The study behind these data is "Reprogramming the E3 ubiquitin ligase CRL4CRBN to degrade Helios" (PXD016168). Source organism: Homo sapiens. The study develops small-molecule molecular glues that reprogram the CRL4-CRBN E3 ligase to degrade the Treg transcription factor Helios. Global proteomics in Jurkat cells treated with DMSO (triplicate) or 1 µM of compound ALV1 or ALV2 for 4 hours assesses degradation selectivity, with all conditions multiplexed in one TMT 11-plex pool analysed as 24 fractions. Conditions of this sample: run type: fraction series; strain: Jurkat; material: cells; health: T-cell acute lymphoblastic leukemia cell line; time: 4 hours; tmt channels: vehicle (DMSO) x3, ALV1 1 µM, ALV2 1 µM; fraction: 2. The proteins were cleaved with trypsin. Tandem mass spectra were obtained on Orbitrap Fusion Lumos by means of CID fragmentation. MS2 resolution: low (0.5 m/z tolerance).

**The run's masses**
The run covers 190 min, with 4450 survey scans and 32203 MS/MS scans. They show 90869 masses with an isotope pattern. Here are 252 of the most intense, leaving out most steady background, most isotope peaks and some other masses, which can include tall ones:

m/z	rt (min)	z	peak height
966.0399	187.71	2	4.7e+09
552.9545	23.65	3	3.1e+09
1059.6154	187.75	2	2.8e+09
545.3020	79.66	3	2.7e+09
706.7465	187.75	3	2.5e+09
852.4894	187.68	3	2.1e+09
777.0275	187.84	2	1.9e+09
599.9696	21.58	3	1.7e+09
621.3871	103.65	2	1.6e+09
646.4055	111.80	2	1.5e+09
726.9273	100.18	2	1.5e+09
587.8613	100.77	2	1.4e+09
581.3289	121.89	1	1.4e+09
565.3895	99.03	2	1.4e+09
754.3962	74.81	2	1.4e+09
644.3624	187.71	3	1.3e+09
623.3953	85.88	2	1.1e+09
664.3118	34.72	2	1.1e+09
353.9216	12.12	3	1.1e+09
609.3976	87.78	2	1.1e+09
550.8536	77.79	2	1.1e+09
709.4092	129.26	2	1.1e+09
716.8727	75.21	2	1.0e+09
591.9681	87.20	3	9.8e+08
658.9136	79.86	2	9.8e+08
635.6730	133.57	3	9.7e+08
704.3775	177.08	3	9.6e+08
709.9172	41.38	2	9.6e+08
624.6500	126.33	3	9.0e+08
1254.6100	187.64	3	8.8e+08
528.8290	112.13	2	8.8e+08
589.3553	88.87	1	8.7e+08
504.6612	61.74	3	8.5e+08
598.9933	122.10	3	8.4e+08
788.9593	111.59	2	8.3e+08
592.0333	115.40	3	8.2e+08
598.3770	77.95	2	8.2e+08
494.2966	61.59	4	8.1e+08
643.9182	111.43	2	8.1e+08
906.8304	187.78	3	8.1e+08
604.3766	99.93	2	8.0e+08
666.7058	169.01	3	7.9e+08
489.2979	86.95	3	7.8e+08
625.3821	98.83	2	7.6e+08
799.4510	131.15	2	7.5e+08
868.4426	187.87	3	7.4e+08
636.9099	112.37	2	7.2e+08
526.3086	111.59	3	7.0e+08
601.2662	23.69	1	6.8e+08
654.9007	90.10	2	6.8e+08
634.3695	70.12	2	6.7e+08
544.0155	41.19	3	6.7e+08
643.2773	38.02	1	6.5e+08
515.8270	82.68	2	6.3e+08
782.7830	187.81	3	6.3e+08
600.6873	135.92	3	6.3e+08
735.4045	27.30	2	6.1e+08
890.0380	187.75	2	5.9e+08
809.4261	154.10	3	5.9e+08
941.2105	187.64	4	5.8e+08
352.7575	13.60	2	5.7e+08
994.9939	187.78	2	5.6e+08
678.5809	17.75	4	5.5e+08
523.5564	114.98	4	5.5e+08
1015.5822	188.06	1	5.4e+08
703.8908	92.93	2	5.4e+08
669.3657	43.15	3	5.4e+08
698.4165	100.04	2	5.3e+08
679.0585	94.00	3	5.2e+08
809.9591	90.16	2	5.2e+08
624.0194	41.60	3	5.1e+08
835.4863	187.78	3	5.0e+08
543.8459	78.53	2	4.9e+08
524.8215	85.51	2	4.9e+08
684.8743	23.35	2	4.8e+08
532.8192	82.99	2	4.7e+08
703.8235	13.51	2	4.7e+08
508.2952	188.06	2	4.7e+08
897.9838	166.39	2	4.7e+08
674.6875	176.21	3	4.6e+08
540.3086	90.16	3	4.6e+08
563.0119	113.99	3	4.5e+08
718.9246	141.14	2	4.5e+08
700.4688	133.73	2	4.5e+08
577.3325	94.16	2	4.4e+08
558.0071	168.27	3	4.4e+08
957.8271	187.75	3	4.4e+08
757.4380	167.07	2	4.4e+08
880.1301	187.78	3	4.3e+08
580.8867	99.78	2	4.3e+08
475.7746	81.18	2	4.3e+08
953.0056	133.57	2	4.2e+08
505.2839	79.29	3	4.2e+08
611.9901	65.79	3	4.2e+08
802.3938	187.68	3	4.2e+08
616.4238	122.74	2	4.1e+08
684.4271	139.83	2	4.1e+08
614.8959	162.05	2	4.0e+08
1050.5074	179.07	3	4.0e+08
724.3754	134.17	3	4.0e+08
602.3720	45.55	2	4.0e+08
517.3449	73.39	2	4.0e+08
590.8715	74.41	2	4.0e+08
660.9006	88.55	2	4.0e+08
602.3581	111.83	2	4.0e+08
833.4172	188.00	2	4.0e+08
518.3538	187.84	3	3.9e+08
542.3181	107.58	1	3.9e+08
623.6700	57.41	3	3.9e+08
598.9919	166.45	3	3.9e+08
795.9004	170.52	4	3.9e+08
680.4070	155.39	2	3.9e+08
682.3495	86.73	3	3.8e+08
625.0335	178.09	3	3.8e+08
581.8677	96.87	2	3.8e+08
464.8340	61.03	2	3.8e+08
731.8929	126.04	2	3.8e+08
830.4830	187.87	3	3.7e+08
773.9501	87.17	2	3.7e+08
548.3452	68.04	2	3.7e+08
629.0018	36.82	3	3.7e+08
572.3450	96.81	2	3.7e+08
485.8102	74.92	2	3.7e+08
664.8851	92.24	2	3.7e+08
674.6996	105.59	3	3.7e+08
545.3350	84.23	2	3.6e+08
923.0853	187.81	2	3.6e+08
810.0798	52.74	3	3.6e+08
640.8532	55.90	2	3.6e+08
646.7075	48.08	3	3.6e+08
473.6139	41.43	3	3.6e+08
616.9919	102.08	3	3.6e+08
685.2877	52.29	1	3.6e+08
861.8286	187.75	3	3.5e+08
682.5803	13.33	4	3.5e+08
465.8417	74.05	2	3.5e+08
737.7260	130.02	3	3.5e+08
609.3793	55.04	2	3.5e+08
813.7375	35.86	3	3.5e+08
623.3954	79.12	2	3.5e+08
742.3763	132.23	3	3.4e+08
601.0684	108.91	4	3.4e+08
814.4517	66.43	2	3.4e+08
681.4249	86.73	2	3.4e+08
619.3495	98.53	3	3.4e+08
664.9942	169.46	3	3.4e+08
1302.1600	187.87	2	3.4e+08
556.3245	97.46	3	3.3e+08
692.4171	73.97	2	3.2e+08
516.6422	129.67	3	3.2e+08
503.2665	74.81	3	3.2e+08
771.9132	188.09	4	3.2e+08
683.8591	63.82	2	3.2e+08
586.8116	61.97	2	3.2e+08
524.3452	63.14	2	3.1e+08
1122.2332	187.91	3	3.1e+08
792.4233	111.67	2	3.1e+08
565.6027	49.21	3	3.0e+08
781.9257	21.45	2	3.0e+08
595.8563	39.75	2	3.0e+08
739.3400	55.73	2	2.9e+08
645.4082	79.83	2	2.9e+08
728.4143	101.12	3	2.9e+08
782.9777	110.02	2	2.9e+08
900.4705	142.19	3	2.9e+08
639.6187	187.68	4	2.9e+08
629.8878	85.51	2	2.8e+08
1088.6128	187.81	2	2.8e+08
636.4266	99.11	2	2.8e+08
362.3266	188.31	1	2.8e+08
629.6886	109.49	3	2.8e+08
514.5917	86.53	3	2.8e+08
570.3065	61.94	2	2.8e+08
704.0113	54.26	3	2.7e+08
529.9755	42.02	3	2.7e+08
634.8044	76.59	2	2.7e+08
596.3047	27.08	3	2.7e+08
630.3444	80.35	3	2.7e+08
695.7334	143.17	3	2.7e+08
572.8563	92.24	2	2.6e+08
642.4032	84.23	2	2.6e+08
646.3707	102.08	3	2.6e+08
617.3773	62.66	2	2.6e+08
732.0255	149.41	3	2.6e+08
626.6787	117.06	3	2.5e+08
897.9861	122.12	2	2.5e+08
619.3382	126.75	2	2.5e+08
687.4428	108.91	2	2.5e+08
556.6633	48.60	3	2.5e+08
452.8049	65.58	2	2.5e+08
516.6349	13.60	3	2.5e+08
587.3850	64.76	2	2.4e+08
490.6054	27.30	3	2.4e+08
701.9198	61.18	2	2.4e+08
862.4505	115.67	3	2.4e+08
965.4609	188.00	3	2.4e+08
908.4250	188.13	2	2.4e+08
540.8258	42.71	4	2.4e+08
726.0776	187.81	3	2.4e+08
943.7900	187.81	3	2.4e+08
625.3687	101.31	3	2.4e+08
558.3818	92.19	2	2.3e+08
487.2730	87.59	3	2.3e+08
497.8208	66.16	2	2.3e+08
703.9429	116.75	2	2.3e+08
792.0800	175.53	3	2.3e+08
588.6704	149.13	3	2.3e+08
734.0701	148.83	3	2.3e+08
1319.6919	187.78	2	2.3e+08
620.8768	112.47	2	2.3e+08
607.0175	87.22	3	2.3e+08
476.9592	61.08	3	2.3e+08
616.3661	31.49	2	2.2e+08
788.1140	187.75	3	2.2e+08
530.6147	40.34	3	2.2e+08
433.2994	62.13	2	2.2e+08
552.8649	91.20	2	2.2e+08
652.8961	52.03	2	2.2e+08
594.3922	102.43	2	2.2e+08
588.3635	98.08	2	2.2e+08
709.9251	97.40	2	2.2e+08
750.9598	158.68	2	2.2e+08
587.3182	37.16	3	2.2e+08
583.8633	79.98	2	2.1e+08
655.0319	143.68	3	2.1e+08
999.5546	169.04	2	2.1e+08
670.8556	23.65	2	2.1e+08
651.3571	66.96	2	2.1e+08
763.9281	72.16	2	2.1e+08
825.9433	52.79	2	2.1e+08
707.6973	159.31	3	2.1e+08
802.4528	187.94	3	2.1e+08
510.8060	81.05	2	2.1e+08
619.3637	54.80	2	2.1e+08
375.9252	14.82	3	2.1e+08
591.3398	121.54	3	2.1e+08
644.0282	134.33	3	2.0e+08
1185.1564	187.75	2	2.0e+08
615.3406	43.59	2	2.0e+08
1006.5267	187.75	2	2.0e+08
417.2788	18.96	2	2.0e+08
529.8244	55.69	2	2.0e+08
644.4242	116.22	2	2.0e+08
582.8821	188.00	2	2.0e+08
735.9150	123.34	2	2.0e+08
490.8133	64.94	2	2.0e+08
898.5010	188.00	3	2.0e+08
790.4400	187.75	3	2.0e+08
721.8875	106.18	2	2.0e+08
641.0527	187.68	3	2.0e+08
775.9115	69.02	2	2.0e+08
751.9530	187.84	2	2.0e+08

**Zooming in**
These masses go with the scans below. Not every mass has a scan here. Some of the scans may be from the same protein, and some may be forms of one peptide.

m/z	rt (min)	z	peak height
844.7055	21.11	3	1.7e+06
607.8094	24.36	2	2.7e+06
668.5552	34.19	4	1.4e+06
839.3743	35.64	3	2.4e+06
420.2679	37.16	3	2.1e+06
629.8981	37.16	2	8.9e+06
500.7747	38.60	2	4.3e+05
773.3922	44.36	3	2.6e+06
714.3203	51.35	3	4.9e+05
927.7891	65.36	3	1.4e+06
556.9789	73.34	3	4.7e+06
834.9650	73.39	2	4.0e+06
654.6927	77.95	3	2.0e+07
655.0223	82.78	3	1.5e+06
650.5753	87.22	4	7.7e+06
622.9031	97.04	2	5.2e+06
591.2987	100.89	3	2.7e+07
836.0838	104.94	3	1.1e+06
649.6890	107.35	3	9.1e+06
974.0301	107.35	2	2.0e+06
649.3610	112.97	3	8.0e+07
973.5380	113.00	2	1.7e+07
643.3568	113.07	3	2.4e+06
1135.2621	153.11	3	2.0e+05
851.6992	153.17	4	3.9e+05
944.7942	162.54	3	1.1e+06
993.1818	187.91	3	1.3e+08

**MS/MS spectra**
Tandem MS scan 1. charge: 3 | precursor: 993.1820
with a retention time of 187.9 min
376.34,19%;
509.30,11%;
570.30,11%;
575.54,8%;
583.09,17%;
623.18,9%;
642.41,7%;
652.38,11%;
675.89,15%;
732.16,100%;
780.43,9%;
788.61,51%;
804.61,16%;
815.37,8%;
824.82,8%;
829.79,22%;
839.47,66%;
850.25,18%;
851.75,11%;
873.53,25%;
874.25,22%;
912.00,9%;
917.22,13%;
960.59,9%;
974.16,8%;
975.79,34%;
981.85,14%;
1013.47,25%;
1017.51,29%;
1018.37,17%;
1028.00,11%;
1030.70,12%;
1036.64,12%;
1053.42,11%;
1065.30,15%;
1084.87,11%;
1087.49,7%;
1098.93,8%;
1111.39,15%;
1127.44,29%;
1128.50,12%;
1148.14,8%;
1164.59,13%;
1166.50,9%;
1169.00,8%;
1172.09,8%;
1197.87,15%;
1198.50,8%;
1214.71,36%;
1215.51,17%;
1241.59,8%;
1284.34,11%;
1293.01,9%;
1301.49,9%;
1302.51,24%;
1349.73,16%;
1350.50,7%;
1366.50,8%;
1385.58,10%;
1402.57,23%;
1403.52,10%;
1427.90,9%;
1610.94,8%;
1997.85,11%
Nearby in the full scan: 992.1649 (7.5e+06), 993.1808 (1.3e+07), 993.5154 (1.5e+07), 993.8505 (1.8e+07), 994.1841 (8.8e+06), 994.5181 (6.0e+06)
Hits:
1. (+229.16)-MYVPALIFGQLLTSSNYDDDEK(+229.16): 99%
Source protein: DNA topoisomerase 2-alpha (TOP2A, P11388)
Annotation: 376.34: y1, 509.30: b7++, 623.18: b3, 642.41: y9-H2O++, 732.16: b11++, 788.61: b12++, 815.37: y12++, 839.47: b13++, 850.25: y5, 873.53: b14-H2O++, 917.22: b15-H2O++, 974.16: b16-H2O++, 1013.47: y6, 1017.51: b7, 1018.37: b7 isotope, 1127.44: y7, 1128.50: y7 isotope, 1164.59: b8, 1214.71: y8, 1215.51: y8 isotope, 1301.49: y9, 1349.73: b10, 1385.58: y10-NH3, 1402.57: y10, 1403.52: y10 isotope

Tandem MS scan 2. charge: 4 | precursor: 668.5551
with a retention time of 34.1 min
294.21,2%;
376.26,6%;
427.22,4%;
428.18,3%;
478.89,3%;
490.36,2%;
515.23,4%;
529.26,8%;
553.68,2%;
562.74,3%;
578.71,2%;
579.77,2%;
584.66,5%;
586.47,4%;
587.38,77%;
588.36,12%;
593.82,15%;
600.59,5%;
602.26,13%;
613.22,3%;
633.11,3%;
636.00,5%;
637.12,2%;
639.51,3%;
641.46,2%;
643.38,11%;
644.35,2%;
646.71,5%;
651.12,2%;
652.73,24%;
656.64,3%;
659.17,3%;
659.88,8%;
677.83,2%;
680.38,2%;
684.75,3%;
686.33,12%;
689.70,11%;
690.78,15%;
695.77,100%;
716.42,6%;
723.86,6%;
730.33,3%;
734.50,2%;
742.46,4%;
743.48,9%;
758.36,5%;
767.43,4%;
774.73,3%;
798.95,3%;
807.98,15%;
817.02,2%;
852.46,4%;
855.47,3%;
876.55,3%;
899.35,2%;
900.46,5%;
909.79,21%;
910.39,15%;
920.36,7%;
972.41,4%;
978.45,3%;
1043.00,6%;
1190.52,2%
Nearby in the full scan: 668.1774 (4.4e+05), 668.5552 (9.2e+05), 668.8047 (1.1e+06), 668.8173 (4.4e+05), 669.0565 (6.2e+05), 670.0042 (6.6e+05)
Hits:
1. (+229.16)-C(+57.02)PDSC(+57.02)AHEMESVADHEPNK(+229.16): 99%
Source protein: Protein PRR14L (PRR14L, Q5THK1)
Annotation: 294.21: y3++, 376.26: y1, 427.22: y5++, 490.36: y2, 529.26: b7++, 587.38: y3, 588.36: y3 isotope, 593.82: b8++, 602.26: b3, 652.73: b15+++, 677.83: y10++, 690.78: y16+++, 695.77: b16+++, 716.42: y4, 723.86: b10++, 743.48: y11++, 767.43: b11++, 807.98: y12++ or b12-H2O++, 817.02: b12++, 852.46: b13++, 876.55: y13++, 909.79: b14++, 920.36: b6, 978.45: b15++, 1043.00: b16++

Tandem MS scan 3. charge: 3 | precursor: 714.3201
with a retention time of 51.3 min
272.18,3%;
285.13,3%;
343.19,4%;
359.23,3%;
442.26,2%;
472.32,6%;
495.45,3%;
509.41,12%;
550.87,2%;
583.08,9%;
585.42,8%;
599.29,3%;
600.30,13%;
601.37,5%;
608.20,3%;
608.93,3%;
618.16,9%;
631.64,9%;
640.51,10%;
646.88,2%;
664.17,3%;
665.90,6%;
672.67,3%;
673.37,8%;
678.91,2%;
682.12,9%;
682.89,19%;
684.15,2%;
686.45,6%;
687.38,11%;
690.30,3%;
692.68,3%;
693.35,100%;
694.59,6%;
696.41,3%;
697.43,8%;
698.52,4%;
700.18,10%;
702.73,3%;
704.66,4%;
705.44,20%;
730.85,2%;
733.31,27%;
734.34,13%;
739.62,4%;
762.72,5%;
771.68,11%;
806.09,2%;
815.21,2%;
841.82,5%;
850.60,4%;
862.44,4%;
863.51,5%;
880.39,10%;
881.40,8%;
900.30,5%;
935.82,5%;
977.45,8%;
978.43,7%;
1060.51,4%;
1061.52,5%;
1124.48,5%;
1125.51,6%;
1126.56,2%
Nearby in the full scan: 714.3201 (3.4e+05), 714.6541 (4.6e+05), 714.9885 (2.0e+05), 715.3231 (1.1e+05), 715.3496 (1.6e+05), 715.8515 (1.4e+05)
Hits:
1. (+229.16)-GESDDFHM(+15.99)DFDSAVAPR: 99%
Source protein: DNA topoisomerase 2-alpha (TOP2A, P11388)
Annotation: 272.18: y2, 343.19: y3, 442.26: y4, 509.41: b7++, 583.08: b8++, 600.30: y6, 601.37: y6 isotope, 618.16: b4, 640.51: b9++, 697.43: y7-H2O, 698.52: y7-H2O isotope, 733.31: b5, 734.34: b5 isotope, 771.68: b11++, 862.44: y8, 863.51: y15++, 880.39: b6, 977.45: y9, 1124.48: y10

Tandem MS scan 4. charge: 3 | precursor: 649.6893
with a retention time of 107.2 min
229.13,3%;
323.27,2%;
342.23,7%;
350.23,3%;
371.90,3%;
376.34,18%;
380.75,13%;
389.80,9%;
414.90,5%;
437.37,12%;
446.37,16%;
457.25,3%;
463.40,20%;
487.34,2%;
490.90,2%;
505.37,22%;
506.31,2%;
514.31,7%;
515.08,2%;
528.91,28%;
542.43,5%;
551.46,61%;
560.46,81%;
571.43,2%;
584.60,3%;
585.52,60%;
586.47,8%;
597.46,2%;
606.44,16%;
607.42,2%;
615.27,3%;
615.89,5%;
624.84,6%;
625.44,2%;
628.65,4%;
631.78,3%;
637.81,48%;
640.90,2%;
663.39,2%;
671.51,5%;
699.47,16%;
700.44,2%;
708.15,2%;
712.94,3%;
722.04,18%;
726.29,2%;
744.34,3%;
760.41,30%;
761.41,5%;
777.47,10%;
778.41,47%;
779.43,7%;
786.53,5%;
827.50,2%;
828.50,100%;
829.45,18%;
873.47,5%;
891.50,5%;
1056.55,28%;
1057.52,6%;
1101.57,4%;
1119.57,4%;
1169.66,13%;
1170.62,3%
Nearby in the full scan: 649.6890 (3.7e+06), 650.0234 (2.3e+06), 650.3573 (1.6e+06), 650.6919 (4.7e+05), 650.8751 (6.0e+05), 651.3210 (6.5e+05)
Hits:
1. (+229.16)-EQVLEPMLN(+0.98)GTEK(+229.16): 99%
Source protein: DNA topoisomerase 2-alpha (TOP2A, P11388)
Annotation: 376.34: y1, 389.80: y5++, 437.37: y6-H2O++, 446.37: y6++, 463.40: b6++, 505.37: y2, 506.31: y2 isotope, 528.91: b7++, 551.46: y8-H2O++, 560.46: y8++, 585.52: b8++, 606.44: y3, 607.42: y3 isotope, 615.89: y9-H2O++, 624.84: y9++, 663.39: y4, 699.47: b4, 700.44: b4 isotope, 712.94: b11-H2O++, 722.04: b11++ or y11-H2O++, 760.41: y5-H2O, 777.47: b12-H2O++, 778.41: y5, 779.43: y5 isotope, 828.50: b5, 829.45: b5 isotope, 891.50: y6, 1056.55: b7, 1057.52: b7 isotope, 1119.57: y8, 1169.66: b8, 1170.62: b8 isotope

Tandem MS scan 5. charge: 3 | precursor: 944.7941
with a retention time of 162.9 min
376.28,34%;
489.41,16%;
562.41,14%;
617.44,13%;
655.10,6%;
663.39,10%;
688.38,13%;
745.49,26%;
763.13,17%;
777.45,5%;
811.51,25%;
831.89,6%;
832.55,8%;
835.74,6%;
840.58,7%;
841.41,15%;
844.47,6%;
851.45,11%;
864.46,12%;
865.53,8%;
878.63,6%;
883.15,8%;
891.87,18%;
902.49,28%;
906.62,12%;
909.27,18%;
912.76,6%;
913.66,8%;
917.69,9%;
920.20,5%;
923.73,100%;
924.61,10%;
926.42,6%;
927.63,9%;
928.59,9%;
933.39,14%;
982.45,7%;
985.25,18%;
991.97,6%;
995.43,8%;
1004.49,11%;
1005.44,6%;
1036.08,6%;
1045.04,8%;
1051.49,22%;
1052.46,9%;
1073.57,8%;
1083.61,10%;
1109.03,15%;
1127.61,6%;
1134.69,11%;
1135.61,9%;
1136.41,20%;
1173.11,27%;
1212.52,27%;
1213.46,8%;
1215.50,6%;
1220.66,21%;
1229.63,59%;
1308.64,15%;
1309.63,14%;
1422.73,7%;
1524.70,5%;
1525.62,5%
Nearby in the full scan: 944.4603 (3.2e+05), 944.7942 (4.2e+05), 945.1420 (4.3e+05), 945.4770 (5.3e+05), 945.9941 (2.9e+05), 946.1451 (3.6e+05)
Hits:
1. (+229.16)-SVS(+79.97)IQNITGVGNDENMSNTWK(+229.16): 60%
2. (+229.16)-S(+79.97)VSIQNITGVGNDENMSNTWK(+229.16): 15%
3. (+229.16)-SVSIQNIT(+79.97)GVGNDENMSNTWK(+229.16): 10%
The site of the modification is ambiguous.
Source protein: A-kinase anchor protein 13 (AKAP13, Q12802)
Annotation, taking the likeliest candidate: 376.28: y1, 562.41: y2, 655.10: b10++, 663.39: y3, 763.13: y11++, 777.45: y4, 831.89: y13-H2O++, 840.58: b6-H3PO4, 864.46: y5, 865.53: y5 isotope, 891.87: y14++, 985.25: b16++, 995.43: y6, 1051.49: b7, 1052.46: b7 isotope, 1136.41: b19++, 1308.64: b10, 1309.63: b10 isotope, 1524.70: y11, 1525.62: y11 isotope

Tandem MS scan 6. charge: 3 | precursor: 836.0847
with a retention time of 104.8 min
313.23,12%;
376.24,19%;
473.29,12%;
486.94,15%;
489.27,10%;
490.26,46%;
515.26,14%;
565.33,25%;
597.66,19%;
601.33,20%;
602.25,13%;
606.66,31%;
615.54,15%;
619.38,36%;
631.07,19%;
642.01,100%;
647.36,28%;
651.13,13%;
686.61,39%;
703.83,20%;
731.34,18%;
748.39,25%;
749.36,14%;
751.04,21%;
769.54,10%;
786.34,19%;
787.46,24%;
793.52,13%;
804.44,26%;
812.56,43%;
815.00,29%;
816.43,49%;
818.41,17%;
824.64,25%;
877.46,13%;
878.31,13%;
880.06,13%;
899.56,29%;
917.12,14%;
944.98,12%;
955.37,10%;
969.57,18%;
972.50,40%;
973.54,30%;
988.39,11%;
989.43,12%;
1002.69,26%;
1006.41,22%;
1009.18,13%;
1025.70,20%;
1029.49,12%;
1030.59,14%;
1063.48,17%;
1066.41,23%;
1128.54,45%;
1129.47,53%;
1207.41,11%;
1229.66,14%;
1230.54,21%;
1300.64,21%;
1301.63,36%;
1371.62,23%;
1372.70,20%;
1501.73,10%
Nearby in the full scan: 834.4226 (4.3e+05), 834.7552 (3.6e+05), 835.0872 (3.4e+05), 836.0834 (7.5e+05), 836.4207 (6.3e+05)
Hits:
1. (+229.16)-EIEGQWGVTAAEEEEENK(+229.16): 99%
Source protein: Gamma-tubulin complex component 3 (TUBGCP3, Q96CW5)
Annotation: 376.24: y1, 473.29: y2-NH3, 490.26: y2, 601.33: b3, 615.54: b9++, 619.38: y3, 642.01: b10-H2O++, 651.13: b10++, 686.61: b11++, 731.34: y4-NH3, 748.39: y4, 749.36: y4 isotope, 751.04: b12++, 786.34: b5, 877.46: y5, 880.06: b14++, 972.50: b6, 973.54: b6 isotope, 988.39: y6-H2O, 989.43: y6-NH3, 1006.41: y6, 1009.18: b16++ or y16-H2O++, 1029.49: b7, 1128.54: b8, 1229.66: b9, 1300.64: b10, 1371.62: b11, 1372.70: b11 isotope

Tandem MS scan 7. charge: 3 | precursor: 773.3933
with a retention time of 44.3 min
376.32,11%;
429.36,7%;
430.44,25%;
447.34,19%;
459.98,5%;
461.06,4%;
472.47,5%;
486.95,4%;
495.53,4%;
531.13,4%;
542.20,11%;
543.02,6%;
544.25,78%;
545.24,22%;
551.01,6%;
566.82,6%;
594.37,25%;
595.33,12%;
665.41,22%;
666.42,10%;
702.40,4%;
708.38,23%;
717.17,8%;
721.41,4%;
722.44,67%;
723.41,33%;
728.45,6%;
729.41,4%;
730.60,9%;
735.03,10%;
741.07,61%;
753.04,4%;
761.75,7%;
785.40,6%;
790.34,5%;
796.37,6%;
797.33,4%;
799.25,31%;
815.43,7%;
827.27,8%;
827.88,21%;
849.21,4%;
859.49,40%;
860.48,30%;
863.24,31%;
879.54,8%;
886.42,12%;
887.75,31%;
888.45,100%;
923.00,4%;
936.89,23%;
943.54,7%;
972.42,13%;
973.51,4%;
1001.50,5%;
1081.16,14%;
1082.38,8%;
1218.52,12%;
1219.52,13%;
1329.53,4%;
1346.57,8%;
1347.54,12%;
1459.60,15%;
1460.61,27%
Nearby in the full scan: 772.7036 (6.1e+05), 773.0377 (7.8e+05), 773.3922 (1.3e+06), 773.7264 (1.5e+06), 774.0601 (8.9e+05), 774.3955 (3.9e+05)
Hits:
1. (+229.16)-AQDPSSAGC(+57.02)DQIHGAFAK(+229.16): 99%
Source protein: Protein PRR14L (PRR14L, Q5THK1)
Annotation: 376.32: y1, 430.44: y6++, 447.34: y2, 486.95: y7++, 544.25: b3, 545.24: b3 isotope, 551.01: y8++, 594.37: y3, 595.33: y3 isotope, 665.41: y4, 666.42: y4 isotope, 721.41: b12-H2O++, 722.44: y5, 723.41: y5 isotope, 728.45: b5, 729.41: b5 isotope, 730.60: b12++, 796.37: y13++, 799.25: b13++, 815.43: b6, 827.27: b14++, 859.49: y6, 863.24: b15++, 886.42: b7, 887.75: y15++, 943.54: b8, 972.42: b17++ or y7, 1218.52: b10, 1329.53: b11-NH3, 1346.57: b11, 1459.60: b12

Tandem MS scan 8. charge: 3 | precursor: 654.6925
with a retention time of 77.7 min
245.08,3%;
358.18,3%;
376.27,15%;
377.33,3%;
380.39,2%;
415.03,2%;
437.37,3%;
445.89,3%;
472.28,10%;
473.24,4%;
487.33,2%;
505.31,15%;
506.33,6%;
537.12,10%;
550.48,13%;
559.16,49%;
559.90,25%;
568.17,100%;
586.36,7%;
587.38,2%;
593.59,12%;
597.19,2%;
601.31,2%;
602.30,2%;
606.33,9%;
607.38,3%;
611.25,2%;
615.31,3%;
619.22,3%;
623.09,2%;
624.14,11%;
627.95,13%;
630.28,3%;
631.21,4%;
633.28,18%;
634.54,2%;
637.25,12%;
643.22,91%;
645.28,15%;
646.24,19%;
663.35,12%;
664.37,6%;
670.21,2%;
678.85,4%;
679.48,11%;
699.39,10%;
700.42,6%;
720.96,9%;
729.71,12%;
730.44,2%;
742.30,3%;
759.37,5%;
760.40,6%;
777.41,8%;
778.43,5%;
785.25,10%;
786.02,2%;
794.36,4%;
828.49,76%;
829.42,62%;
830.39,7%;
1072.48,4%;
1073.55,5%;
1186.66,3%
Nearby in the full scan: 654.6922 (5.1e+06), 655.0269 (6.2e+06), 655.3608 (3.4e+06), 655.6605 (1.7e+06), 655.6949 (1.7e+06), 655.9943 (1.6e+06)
Against scan 4, the neutral mass is about 15.01 Da heavier. Shared peaks include that scan's b4, b5, y1, y2, y3, y4 and y6++. Moved by the same mass, divided by the ion's charge: scan 4's y8++ to 568.17.
Hits:
1. (+229.16)-EQVLEPM(+15.99)LNGTEK(+229.16): 99%
Source protein: DNA topoisomerase 2-alpha (TOP2A, P11388)
Annotation: 376.27: y1, 377.33: y1 isotope, 445.89: y6++, 505.31: y2, 506.33: y2 isotope, 537.12: b7++, 568.17: y8++, 586.36: b3, 587.38: b3 isotope, 593.59: b8++, 606.33: y3, 607.38: y3 isotope, 645.28: y4-H2O, 663.35: y4, 664.37: y4 isotope, 678.85: b10++, 699.39: b4, 729.71: b11++ or y11-H2O++, 759.37: y5-H2O, 760.40: y5-NH3, 777.41: y5, 778.43: y5 isotope, 828.49: b5, 1072.48: b7

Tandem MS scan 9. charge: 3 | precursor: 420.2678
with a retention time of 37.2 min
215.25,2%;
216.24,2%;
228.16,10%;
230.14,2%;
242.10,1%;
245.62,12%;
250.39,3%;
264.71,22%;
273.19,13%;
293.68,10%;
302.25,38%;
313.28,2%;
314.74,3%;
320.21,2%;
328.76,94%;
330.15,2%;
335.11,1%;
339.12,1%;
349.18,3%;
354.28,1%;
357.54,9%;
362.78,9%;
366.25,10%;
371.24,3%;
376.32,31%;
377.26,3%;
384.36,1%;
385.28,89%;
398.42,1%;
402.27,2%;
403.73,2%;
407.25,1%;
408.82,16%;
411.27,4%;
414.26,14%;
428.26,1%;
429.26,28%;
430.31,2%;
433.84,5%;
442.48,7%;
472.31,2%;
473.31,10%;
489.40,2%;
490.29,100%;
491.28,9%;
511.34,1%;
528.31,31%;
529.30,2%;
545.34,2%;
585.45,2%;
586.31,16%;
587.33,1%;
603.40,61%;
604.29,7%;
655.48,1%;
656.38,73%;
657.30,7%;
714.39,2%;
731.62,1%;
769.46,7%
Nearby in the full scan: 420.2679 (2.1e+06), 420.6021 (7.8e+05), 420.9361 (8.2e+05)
Hits:
1. (+229.16)-AQVQLNK(+229.16): 99%
Source protein: DNA topoisomerase 2-alpha (TOP2A, P11388)
Annotation: 245.62: y2++, 264.71: b3++, 273.19: a1, 302.25: y3++, 328.76: b4++, 366.25: y4++, 376.32: y1, 377.26: y1 isotope, 385.28: b5++, 411.27: b2-H2O, 414.26: precursor-H2O+++, 429.26: b2, 430.31: b2 isotope, 442.48: b6++, 473.31: y2-NH3, 490.29: y2, 491.28: y2 isotope, 528.31: b3, 529.30: b3 isotope, 586.31: y3-NH3, 587.33: y3-NH3 isotope, 603.40: y3, 604.29: y3 isotope, 656.38: b4, 657.30: b4 isotope, 714.39: y4-NH3, 769.46: b5

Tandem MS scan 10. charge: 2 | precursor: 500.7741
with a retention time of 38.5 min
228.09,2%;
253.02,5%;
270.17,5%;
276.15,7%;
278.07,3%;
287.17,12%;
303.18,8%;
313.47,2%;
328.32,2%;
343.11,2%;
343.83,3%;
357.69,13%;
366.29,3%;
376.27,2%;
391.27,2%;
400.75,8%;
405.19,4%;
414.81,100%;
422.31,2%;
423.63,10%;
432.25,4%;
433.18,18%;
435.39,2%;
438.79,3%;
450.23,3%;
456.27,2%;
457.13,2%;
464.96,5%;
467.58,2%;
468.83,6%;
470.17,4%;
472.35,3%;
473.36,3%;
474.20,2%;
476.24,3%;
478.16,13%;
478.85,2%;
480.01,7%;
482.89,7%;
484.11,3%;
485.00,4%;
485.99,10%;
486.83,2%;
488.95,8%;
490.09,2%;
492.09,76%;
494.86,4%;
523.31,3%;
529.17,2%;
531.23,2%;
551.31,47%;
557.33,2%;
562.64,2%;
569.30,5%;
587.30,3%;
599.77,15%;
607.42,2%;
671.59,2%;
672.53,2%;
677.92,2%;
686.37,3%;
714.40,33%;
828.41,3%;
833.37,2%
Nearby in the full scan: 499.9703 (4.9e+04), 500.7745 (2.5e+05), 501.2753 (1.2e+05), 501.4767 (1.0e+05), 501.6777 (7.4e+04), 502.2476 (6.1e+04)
Hits: unknown

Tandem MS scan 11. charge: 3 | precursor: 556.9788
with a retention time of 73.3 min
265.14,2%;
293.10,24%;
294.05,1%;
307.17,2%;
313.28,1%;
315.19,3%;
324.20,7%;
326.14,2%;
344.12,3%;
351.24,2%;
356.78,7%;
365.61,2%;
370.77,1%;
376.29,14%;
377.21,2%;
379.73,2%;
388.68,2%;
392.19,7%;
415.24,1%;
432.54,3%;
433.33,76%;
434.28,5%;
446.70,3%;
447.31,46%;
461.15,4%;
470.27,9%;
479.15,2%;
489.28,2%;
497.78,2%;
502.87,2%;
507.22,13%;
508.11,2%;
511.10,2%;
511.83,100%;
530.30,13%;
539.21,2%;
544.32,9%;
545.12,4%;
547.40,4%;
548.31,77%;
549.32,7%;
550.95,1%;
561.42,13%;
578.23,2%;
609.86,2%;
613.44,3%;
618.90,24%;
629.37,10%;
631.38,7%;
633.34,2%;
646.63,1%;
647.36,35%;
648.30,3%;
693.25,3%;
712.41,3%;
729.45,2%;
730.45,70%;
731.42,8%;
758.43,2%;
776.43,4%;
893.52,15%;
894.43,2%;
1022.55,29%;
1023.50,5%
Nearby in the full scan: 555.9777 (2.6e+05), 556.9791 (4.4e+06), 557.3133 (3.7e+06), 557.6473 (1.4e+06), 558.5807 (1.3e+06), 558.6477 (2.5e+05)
Hits:
1. (+229.16)-SNISVYEVDGK(+229.16): 99%
Source protein: Histone acetyltransferase KAT8 (KAT8, Q9H7Z6)
Annotation: 324.20: y4++, 356.78: b5-H2O++, 376.29: y1, 377.21: y1 isotope, 388.68: y5++, 433.33: y2, 434.28: y2 isotope, 447.31: b6++, 470.27: y6++, 502.87: b7-H2O++, 511.83: b7++, 530.30: y3-H2O, 544.32: b3, 545.12: b3 isotope, 548.31: y3, 549.32: y3 isotope, 561.42: b8++, 613.44: b4-H2O, 618.90: b9++, 629.37: y4-H2O, 631.38: b4, 647.36: y4, 648.30: y4 isotope, 712.41: b5-H2O, 730.45: b5, 731.42: b5 isotope, 758.43: y5-H2O, 776.43: y5, 893.52: b6, 894.43: b6 isotope, 1022.55: b7, 1023.50: b7 isotope

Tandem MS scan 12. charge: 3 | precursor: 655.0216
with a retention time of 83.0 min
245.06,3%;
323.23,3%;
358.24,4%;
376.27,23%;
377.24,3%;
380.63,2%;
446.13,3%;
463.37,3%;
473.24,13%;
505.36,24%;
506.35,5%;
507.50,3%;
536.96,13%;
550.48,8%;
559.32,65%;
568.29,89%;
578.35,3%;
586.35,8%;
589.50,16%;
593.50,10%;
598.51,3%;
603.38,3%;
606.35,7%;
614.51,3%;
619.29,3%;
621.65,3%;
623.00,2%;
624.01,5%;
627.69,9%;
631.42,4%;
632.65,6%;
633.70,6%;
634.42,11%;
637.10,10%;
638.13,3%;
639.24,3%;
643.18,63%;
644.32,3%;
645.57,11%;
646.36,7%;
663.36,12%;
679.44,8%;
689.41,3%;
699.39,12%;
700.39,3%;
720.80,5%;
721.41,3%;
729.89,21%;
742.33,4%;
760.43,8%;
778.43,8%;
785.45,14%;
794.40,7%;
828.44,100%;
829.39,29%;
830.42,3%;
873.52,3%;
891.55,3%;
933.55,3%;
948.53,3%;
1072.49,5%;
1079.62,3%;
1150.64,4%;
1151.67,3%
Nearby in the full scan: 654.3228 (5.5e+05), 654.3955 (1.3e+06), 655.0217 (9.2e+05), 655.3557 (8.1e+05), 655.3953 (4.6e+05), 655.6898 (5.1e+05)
Relative to scan 8, the neutral mass is about 0.99 Da heavier. The peaks in common include that scan's b7, b7++, b8++, y1, y2, y3, y4 and y8++.
Hits:
1. (+229.16)-EQVLEPM(+15.99)LN(+0.98)GTEK(+229.16): 99%
Source protein: DNA topoisomerase 2-alpha (TOP2A, P11388)
Annotation: 358.24: y1-H2O, 376.27: y1, 377.24: y1 isotope, 463.37: b6++, 505.36: y2, 506.35: y2 isotope, 536.96: b7++, 559.32: y8-H2O++, 568.29: y8++, 586.35: b3, 593.50: b8++, 606.35: y3, 663.36: y4, 679.44: b10++, 689.41: y10++, 699.39: b4, 700.39: b4 isotope, 729.89: b11++ or y11-H2O++, 760.43: y5-H2O, 778.43: y5, 785.45: b12-H2O++, 828.44: b5, 829.39: b5 isotope, 873.52: y6-H2O, 891.55: y6, 1072.49: b7

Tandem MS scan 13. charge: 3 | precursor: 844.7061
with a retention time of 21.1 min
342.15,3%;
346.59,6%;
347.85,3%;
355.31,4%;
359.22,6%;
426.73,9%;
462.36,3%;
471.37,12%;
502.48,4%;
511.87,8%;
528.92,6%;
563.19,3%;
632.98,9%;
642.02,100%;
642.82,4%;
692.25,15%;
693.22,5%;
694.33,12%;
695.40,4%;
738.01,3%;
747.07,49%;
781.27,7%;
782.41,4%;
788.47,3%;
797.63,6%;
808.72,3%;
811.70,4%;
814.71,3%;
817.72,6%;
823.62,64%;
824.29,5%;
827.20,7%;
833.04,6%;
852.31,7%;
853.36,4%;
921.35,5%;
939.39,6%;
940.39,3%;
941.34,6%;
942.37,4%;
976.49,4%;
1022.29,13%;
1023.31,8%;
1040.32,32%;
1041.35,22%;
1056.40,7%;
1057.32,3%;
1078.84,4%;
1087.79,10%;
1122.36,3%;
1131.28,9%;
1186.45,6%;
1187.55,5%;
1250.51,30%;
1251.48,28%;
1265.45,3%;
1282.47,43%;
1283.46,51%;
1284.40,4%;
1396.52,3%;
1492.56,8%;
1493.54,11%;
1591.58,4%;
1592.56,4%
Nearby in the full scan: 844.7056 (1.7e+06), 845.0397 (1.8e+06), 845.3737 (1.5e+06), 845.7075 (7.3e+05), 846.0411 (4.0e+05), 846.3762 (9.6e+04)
Hits:
1. (+229.16)-DM(+15.99)AEC(+57.02)STPLPEDC(+57.02)SPTHSPR: 99%
Source protein: A-kinase anchor protein 13 (AKAP13, Q12802)
Annotation: 342.15: y3-NH3, 359.22: y3, 426.73: b5++, 471.37: y8++, 563.19: b3, 632.98: y11-H2O++, 642.02: y11++, 692.25: b4, 693.22: b4 isotope, 694.33: y6, 695.40: y6 isotope, 747.07: y13++, 781.27: y7, 782.41: y7 isotope, 824.29: a5, 852.31: b5, 853.36: b5 isotope, 939.39: b6, 940.39: b6 isotope, 941.34: y8, 942.37: y8 isotope, 1022.29: b7-H2O, 1023.31: b7-H2O isotope, 1040.32: b7, 1041.35: b7 isotope, 1056.40: y9, 1057.32: y9 isotope, 1087.79: b17++, 1131.28: b18++, 1250.51: b9, 1251.48: b9 isotope, 1265.45: y11-NH3, 1282.47: y11, 1492.56: y13, 1591.58: b12, 1592.56: b12 isotope

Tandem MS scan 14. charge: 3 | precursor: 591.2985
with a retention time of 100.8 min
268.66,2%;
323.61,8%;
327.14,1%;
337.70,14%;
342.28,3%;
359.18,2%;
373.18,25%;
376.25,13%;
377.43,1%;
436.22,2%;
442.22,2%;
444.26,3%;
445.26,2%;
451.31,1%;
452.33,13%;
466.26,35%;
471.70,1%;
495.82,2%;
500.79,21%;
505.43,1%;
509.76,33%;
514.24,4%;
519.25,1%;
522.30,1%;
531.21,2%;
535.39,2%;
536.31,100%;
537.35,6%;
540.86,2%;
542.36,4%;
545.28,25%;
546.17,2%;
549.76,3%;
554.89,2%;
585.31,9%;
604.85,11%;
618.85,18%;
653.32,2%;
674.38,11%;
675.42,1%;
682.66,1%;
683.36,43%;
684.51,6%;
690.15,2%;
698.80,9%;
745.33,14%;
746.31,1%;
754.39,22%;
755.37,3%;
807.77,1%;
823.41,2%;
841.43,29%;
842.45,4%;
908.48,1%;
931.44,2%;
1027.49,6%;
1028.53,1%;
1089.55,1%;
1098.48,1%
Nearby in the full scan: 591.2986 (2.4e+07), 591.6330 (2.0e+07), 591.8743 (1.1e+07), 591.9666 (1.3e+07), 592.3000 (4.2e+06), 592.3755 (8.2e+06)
Hits:
1. (+229.16)-C(+57.02)FHAWSAFC(+57.02)K(+229.16): 99%
Source protein: Protein flightless-1 homolog (FLII, Q13045)
Annotation: 337.70: b3++, 342.28: y3++, 359.18: y1-NH3, 373.18: b4++, 376.25: y1, 377.43: y1 isotope, 466.26: b5++, 500.79: b6-H2O++, 509.76: b6++, 514.24: y6++, 536.31: y2, 545.28: b7++, 549.76: y7++, 585.31: precursor-H2O+++, 674.38: b3, 675.42: b3 isotope, 683.36: y3, 684.51: y3 isotope, 698.80: b9++, 745.33: b4, 746.31: b4 isotope, 754.39: y4, 755.37: y4 isotope, 823.41: y5-H2O, 841.43: y5, 842.45: y5 isotope, 931.44: b5, 1027.49: y6, 1028.53: y6 isotope

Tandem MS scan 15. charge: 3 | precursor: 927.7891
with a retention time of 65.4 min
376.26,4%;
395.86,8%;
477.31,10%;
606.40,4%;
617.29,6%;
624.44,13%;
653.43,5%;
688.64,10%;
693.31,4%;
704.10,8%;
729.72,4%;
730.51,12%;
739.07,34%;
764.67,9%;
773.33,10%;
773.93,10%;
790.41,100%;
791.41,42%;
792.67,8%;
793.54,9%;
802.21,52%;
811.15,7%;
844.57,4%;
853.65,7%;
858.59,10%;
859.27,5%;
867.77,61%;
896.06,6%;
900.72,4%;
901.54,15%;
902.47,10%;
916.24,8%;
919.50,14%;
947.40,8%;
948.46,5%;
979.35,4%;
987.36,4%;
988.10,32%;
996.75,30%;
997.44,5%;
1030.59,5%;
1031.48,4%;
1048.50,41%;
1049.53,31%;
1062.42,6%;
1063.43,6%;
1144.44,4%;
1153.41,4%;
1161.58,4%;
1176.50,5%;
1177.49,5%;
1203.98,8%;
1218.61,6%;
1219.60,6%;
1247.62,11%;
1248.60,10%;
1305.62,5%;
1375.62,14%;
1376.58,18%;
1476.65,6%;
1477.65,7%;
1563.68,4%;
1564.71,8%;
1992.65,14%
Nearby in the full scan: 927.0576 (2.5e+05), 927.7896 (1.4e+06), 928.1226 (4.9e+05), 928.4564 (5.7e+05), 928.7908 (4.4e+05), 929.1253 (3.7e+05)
Hits:
1. (+229.16)-VEM(+15.99)DNLDNAQTSGIEEPSETK(+229.16): 99%
Source protein: Remodeling and spacing factor 1 (RSF1, Q96T23)
Annotation: 376.26: y1, 395.86: y5++, 477.31: y2, 606.40: y3, 624.44: b9++, 653.43: y10++, 688.64: b10++, 693.31: y4, 704.10: y11++, 739.07: b11++, 773.33: b12-H2O++ or y5-NH3, 790.41: y5, 791.41: y5 isotope, 802.21: b13-H2O++, 811.15: b13++, 858.59: b14-H2O++, 867.77: b14++, 901.54: y6-H2O, 919.50: y6, 947.40: b6, 948.46: b6 isotope, 987.36: b16-H2O++, 996.75: b16++, 1030.59: y7-H2O, 1048.50: y7, 1049.53: y7 isotope, 1062.42: b7, 1161.58: y8, 1176.50: b8, 1218.61: y9, 1247.62: b9, 1248.60: b9 isotope, 1305.62: y10, 1375.62: b10, 1476.65: b11, 1477.65: b11 isotope, 1563.68: b12

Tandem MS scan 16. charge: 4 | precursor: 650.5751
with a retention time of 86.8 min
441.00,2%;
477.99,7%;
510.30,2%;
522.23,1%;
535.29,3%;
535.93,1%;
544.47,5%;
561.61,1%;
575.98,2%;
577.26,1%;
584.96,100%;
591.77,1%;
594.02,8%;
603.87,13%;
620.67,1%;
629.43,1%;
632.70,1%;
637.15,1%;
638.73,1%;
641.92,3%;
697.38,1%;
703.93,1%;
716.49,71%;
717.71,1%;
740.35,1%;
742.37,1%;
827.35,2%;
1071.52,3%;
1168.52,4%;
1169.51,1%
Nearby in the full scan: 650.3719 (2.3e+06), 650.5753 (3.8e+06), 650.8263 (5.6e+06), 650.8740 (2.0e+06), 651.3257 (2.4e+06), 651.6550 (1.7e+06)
Hits:
1. (+229.16)-DVHHEPVYPQPPFSYSDLSR: 99%
Source protein: DNA polymerase alpha subunit B (POLA2, Q14181)
Annotation: 477.99: b10+++, 510.30: b11+++, 575.98: y10-H2O++, 584.96: y10++, 603.87: b8++, 716.49: b10++, 1071.52: y9, 1168.52: y10, 1169.51: y10 isotope

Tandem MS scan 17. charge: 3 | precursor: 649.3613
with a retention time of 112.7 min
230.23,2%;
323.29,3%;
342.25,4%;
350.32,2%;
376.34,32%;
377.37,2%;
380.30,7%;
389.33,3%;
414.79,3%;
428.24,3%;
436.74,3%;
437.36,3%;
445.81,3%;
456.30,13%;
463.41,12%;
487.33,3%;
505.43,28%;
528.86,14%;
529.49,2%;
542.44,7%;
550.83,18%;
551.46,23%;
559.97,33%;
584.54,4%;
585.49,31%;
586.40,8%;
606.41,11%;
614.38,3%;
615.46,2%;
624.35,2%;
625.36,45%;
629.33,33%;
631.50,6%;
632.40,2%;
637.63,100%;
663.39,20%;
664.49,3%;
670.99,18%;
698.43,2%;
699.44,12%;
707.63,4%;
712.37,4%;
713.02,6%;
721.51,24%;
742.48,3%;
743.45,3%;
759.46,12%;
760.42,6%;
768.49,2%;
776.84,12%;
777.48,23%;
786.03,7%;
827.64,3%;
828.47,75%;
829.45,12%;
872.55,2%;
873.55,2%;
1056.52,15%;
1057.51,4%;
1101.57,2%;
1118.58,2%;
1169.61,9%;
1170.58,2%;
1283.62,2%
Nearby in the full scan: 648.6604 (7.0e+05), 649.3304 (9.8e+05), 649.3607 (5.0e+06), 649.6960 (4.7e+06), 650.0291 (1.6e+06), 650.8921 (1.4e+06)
Relative to scan 4, this peptide measures about 0.98 Da lighter. Recurring here: that scan's b8++, y1, y2, y3, y4, y5++, y8++ and y9++.
Hits:
1. (+229.16)-EQVLEPMLNGTEK(+229.16): 99%
Source protein: DNA topoisomerase 2-alpha (TOP2A, P11388)
Annotation: 376.34: y1, 377.37: y1 isotope, 389.33: y5++, 436.74: y6-H2O++, 445.81: y6++, 463.41: b6++, 505.43: y2, 528.86: b7++, 550.83: y8-H2O++, 559.97: y8++, 585.49: b8++, 606.41: y3, 624.35: y9++, 663.39: y4, 664.49: y4 isotope, 670.99: b10++, 699.44: b4, 712.37: b11-H2O++, 721.51: b11++ or y11-H2O++, 759.46: y5-H2O, 776.84: b12-H2O++, 777.48: y5, 828.47: b5, 829.45: b5 isotope, 872.55: y6-H2O, 1056.52: b7, 1057.51: b7 isotope, 1101.57: y8-NH3, 1118.58: y8, 1169.61: b8, 1170.58: b8 isotope, 1283.62: b9

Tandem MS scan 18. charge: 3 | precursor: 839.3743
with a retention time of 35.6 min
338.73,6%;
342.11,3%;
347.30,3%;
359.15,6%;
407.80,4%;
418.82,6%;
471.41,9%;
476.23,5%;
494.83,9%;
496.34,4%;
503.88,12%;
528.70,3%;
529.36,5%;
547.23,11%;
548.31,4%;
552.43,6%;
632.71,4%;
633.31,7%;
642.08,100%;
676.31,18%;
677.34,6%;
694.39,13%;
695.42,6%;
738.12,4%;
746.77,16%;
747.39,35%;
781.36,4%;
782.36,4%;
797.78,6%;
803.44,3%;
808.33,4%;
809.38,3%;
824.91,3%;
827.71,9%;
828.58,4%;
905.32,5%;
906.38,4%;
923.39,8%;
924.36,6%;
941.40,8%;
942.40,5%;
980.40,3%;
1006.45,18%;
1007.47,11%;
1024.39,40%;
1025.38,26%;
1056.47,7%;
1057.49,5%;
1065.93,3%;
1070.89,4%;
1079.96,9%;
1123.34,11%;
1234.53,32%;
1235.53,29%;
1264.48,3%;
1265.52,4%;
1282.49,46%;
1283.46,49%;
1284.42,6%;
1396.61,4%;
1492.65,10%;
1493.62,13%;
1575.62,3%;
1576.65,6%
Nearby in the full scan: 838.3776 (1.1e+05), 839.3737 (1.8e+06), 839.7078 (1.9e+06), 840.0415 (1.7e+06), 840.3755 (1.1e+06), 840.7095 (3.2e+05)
Compared with scan 13, this peptide measures about 16.00 Da lighter. The peaks in common include that scan's y7, y8, y8++, y9, y11, y11++, y13 and y13++. Moved by the same mass: that scan's b3 to 547.23, b4 to 676.31, b7 to 1024.39, b9 to 1234.53, b12 to 1575.62.
Hits:
1. (+229.16)-DMAEC(+57.02)STPLPEDC(+57.02)SPTHSPR: 99%
Source protein: A-kinase anchor protein 13 (AKAP13, Q12802)
Annotation: 342.11: y3-NH3, 359.15: y3, 471.41: y8++, 476.23: b2, 496.34: y4, 528.70: y9++, 547.23: b3, 548.31: b3 isotope, 632.71: y11-H2O++, 642.08: y11++, 676.31: b4, 694.39: y6, 695.42: y6 isotope, 746.77: y13++, 781.36: y7, 808.33: a5, 905.32: b6-H2O, 941.40: y8, 942.40: y8 isotope, 1006.45: b7-H2O, 1007.47: b7-H2O isotope, 1024.39: b7, 1025.38: b7 isotope, 1056.47: y9, 1057.49: y9 isotope, 1123.34: b18++, 1234.53: b9, 1235.53: b9 isotope, 1264.48: y11-H2O, 1265.52: y11-NH3, 1282.49: y11, 1492.65: y13, 1575.62: b12, 1576.65: y14-NH3

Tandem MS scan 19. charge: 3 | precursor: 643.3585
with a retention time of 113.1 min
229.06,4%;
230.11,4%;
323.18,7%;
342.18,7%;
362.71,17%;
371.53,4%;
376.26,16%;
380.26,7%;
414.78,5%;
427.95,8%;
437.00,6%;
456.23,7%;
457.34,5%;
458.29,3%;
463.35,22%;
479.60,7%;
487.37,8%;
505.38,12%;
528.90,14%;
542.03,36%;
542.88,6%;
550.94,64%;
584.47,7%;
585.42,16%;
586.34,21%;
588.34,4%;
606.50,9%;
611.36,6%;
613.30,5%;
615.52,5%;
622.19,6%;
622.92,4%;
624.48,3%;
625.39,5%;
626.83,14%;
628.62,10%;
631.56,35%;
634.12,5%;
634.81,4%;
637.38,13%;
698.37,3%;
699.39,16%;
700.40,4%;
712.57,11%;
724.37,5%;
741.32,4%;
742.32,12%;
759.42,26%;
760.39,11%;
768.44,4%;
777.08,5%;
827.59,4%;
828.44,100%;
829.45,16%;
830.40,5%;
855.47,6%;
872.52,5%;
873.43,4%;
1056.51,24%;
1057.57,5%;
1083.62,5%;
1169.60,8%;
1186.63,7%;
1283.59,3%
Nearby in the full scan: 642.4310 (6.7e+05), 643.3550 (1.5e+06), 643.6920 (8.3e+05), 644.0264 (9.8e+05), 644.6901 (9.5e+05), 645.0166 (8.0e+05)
Against scan 17, this peptide measures about 18.01 Da lighter. Recurring here: that scan's b6++, b7, b7++, b8, b8++, b9, y1 and y2. Moved by the same mass, divided by the ion's charge: that scan's y3 to 588.34, y5 to 759.42, y5++ to 380.26, y8++ to 550.94, y9++ to 615.52.
Hits:
1. (+229.16)-EQVLEPMLNGT(-18.01)EK(+229.16): 80%
Source protein: DNA topoisomerase 2-alpha (TOP2A, P11388), if the peptide is right
Annotation: 323.18: y4++, 376.26: y1, 380.26: y5++, 463.35: b6++, 505.38: y2, 528.90: b7++, 542.03: y8-H2O++, 550.94: y8++, 585.42: b8++, 586.34: b3, 588.34: y3, 606.50: y9-H2O++, 615.52: y9++, 637.38: precursor-H2O+++, 699.39: b4, 700.40: b4 isotope, 712.57: b11++ or y11-H2O++, 741.32: y5-H2O, 742.32: y5-NH3, 759.42: y5, 760.39: y5 isotope, 828.44: b5, 829.45: b5 isotope, 855.47: y6-NH3, 872.52: y6, 873.43: y6 isotope, 1056.51: b7, 1057.57: b7 isotope, 1169.60: b8, 1283.59: b9

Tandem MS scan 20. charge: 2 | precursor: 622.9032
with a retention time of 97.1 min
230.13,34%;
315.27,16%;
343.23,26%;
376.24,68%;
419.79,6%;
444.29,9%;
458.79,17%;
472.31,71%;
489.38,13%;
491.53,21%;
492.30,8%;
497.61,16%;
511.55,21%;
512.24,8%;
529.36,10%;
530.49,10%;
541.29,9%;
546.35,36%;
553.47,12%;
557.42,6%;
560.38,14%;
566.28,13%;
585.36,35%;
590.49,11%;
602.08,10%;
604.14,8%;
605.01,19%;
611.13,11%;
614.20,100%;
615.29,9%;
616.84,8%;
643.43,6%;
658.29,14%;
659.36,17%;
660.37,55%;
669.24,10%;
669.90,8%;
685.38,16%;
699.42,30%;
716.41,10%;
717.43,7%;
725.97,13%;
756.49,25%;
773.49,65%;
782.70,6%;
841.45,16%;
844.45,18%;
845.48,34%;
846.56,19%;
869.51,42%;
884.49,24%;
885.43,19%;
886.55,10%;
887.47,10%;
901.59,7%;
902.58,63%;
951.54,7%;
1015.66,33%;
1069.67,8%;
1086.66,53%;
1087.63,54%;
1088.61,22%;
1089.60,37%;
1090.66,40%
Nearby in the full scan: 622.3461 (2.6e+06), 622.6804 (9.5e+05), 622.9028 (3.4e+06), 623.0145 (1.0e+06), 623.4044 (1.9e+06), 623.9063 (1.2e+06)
Hits:
1. (+229.16)-LELNGIK(+229.16): 99%
Source protein: Slit homolog 1 protein (SLIT1, O75093)
Annotation: 315.27: a1, 343.23: b1, 376.24: y1, 444.29: a2, 472.31: b2, 489.38: y2, 529.36: y3-NH3, 546.35: y3, 557.42: a3, 585.36: b3, 614.20: precursor-H2O++, 643.43: y4-NH3, 660.37: y4, 699.42: b4, 756.49: b5 or y5-NH3, 773.49: y5, 869.51: b6, 884.49: y6-H2O, 902.58: y6

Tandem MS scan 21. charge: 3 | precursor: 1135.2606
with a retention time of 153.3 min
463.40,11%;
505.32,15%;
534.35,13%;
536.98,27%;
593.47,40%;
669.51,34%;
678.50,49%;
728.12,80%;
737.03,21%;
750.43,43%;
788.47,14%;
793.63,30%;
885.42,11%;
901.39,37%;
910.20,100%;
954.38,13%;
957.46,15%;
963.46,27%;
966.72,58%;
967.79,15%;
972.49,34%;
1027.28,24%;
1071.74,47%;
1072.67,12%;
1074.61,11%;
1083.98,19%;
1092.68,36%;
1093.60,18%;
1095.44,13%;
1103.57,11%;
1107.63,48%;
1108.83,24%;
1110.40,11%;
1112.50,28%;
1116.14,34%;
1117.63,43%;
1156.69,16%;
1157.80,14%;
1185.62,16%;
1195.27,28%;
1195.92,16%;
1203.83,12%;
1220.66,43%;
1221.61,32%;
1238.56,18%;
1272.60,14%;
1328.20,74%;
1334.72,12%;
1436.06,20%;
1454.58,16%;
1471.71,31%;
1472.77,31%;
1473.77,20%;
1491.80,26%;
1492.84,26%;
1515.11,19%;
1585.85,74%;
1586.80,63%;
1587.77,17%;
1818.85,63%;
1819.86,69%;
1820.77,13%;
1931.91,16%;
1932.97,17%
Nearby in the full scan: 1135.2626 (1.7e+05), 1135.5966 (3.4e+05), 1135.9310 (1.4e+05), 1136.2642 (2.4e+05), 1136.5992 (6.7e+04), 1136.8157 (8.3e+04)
Hits:
1. (+229.16)-EHEYLGNLSTVLPTEGTLQENVSEASK(+229.16): 99%
Source protein: Reticulon-4 (RTN4, Q9NQC3)
Annotation: 463.40: y2, 534.35: y3, 536.98: b7++, 593.47: b8++, 737.03: b11++, 750.43: y5, 788.47: b4, 793.63: b12++, 901.39: b5, 910.20: y15++, 957.46: b15++ or y16-H2O++, 963.46: y7, 966.72: y16++, 1027.28: b17-H2O++, 1074.61: y8-H2O, 1092.68: y8 or b18++, 1110.40: y19++, 1156.69: b19++, 1185.62: b8, 1220.66: y9, 1221.61: y9 isotope, 1272.60: b9, 1436.06: b24++, 1471.71: b25++, 1472.77: b11, 1491.80: y12, 1492.84: y12 isotope, 1515.11: b26++, 1585.85: b12, 1586.80: b12 isotope, 1818.85: y15, 1819.86: y15 isotope, 1931.91: y16, 1932.97: y16 isotope

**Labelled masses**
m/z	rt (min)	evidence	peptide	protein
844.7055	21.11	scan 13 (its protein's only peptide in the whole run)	(+229.16)-DM(+15.99)AEC(+57.02)STPLPEDC(+57.02)SPTHSPR	AKAP13 (rests on one peptide)
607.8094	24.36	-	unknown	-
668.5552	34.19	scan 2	(+229.16)-C(+57.02)PDSC(+57.02)AHEMESVADHEPNK(+229.16)	PRR14L
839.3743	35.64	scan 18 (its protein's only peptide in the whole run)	(+229.16)-DMAEC(+57.02)STPLPEDC(+57.02)SPTHSPR	AKAP13 (rests on one peptide)
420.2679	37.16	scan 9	(+229.16)-AQVQLNK(+229.16)	TOP2A
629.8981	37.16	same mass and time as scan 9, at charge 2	(+229.16)-AQVQLNK(+229.16)	TOP2A
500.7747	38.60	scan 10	unknown	-
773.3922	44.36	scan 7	(+229.16)-AQDPSSAGC(+57.02)DQIHGAFAK(+229.16)	PRR14L
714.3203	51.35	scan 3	(+229.16)-GESDDFHM(+15.99)DFDSAVAPR	TOP2A
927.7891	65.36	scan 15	(+229.16)-VEM(+15.99)DNLDNAQTSGIEEPSETK(+229.16)	RSF1
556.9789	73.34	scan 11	(+229.16)-SNISVYEVDGK(+229.16)	KAT8
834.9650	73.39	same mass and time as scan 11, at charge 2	(+229.16)-SNISVYEVDGK(+229.16)	KAT8
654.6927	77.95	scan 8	(+229.16)-EQVLEPM(+15.99)LNGTEK(+229.16)	TOP2A
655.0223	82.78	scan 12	(+229.16)-EQVLEPM(+15.99)LN(+0.98)GTEK(+229.16)	TOP2A
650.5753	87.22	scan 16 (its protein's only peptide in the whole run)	(+229.16)-DVHHEPVYPQPPFSYSDLSR	POLA2 (rests on one peptide)
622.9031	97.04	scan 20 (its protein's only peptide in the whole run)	(+229.16)-LELNGIK(+229.16)	SLIT1 (rests on one peptide)
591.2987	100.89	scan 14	(+229.16)-C(+57.02)FHAWSAFC(+57.02)K(+229.16)	FLII
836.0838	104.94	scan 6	(+229.16)-EIEGQWGVTAAEEEEENK(+229.16)	TUBGCP3
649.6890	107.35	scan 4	(+229.16)-EQVLEPMLN(+0.98)GTEK(+229.16)	TOP2A
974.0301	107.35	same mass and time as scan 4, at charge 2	(+229.16)-EQVLEPMLN(+0.98)GTEK(+229.16)	TOP2A
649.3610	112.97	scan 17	(+229.16)-EQVLEPMLNGTEK(+229.16)	TOP2A
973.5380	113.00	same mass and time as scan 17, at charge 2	(+229.16)-EQVLEPMLNGTEK(+229.16)	TOP2A
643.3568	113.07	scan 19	(+229.16)-EQVLEPMLNGT(-18.01)EK(+229.16) (uncertain)	TOP2A, if the peptide is right
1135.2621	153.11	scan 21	(+229.16)-EHEYLGNLSTVLPTEGTLQENVSEASK(+229.16)	RTN4
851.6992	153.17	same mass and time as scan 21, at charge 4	(+229.16)-EHEYLGNLSTVLPTEGTLQENVSEASK(+229.16)	RTN4
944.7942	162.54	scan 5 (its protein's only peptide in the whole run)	(+229.16)-SVS(+79.97)IQNITGVGNDENMSNTWK(+229.16) (site uncertain)	AKAP13 (rests on one peptide)
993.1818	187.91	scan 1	(+229.16)-MYVPALIFGQLLTSSNYDDDEK(+229.16)	TOP2A

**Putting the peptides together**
- Scans 1, 3, 4, 8, 9, 12 and 17: 4 peptides of DNA topoisomerase 2-alpha (TOP2A, P11388). These scans cover residues 135-156, 419-425, 937-949 and 1493-1509 of its 1531 residues. Scan 19 may belong here too.
- Scans 2 and 7: 2 peptides of Protein PRR14L (PRR14L, Q5THK1). These scans cover residues 1148-1166 and 1495-1512 of its 2151 residues.
- Scans 5, 13 and 18: 2 peptides of A-kinase anchor protein 13 (AKAP13, Q12802). These scans cover residues 1904-1924 and 2385-2404 of its 2813 residues.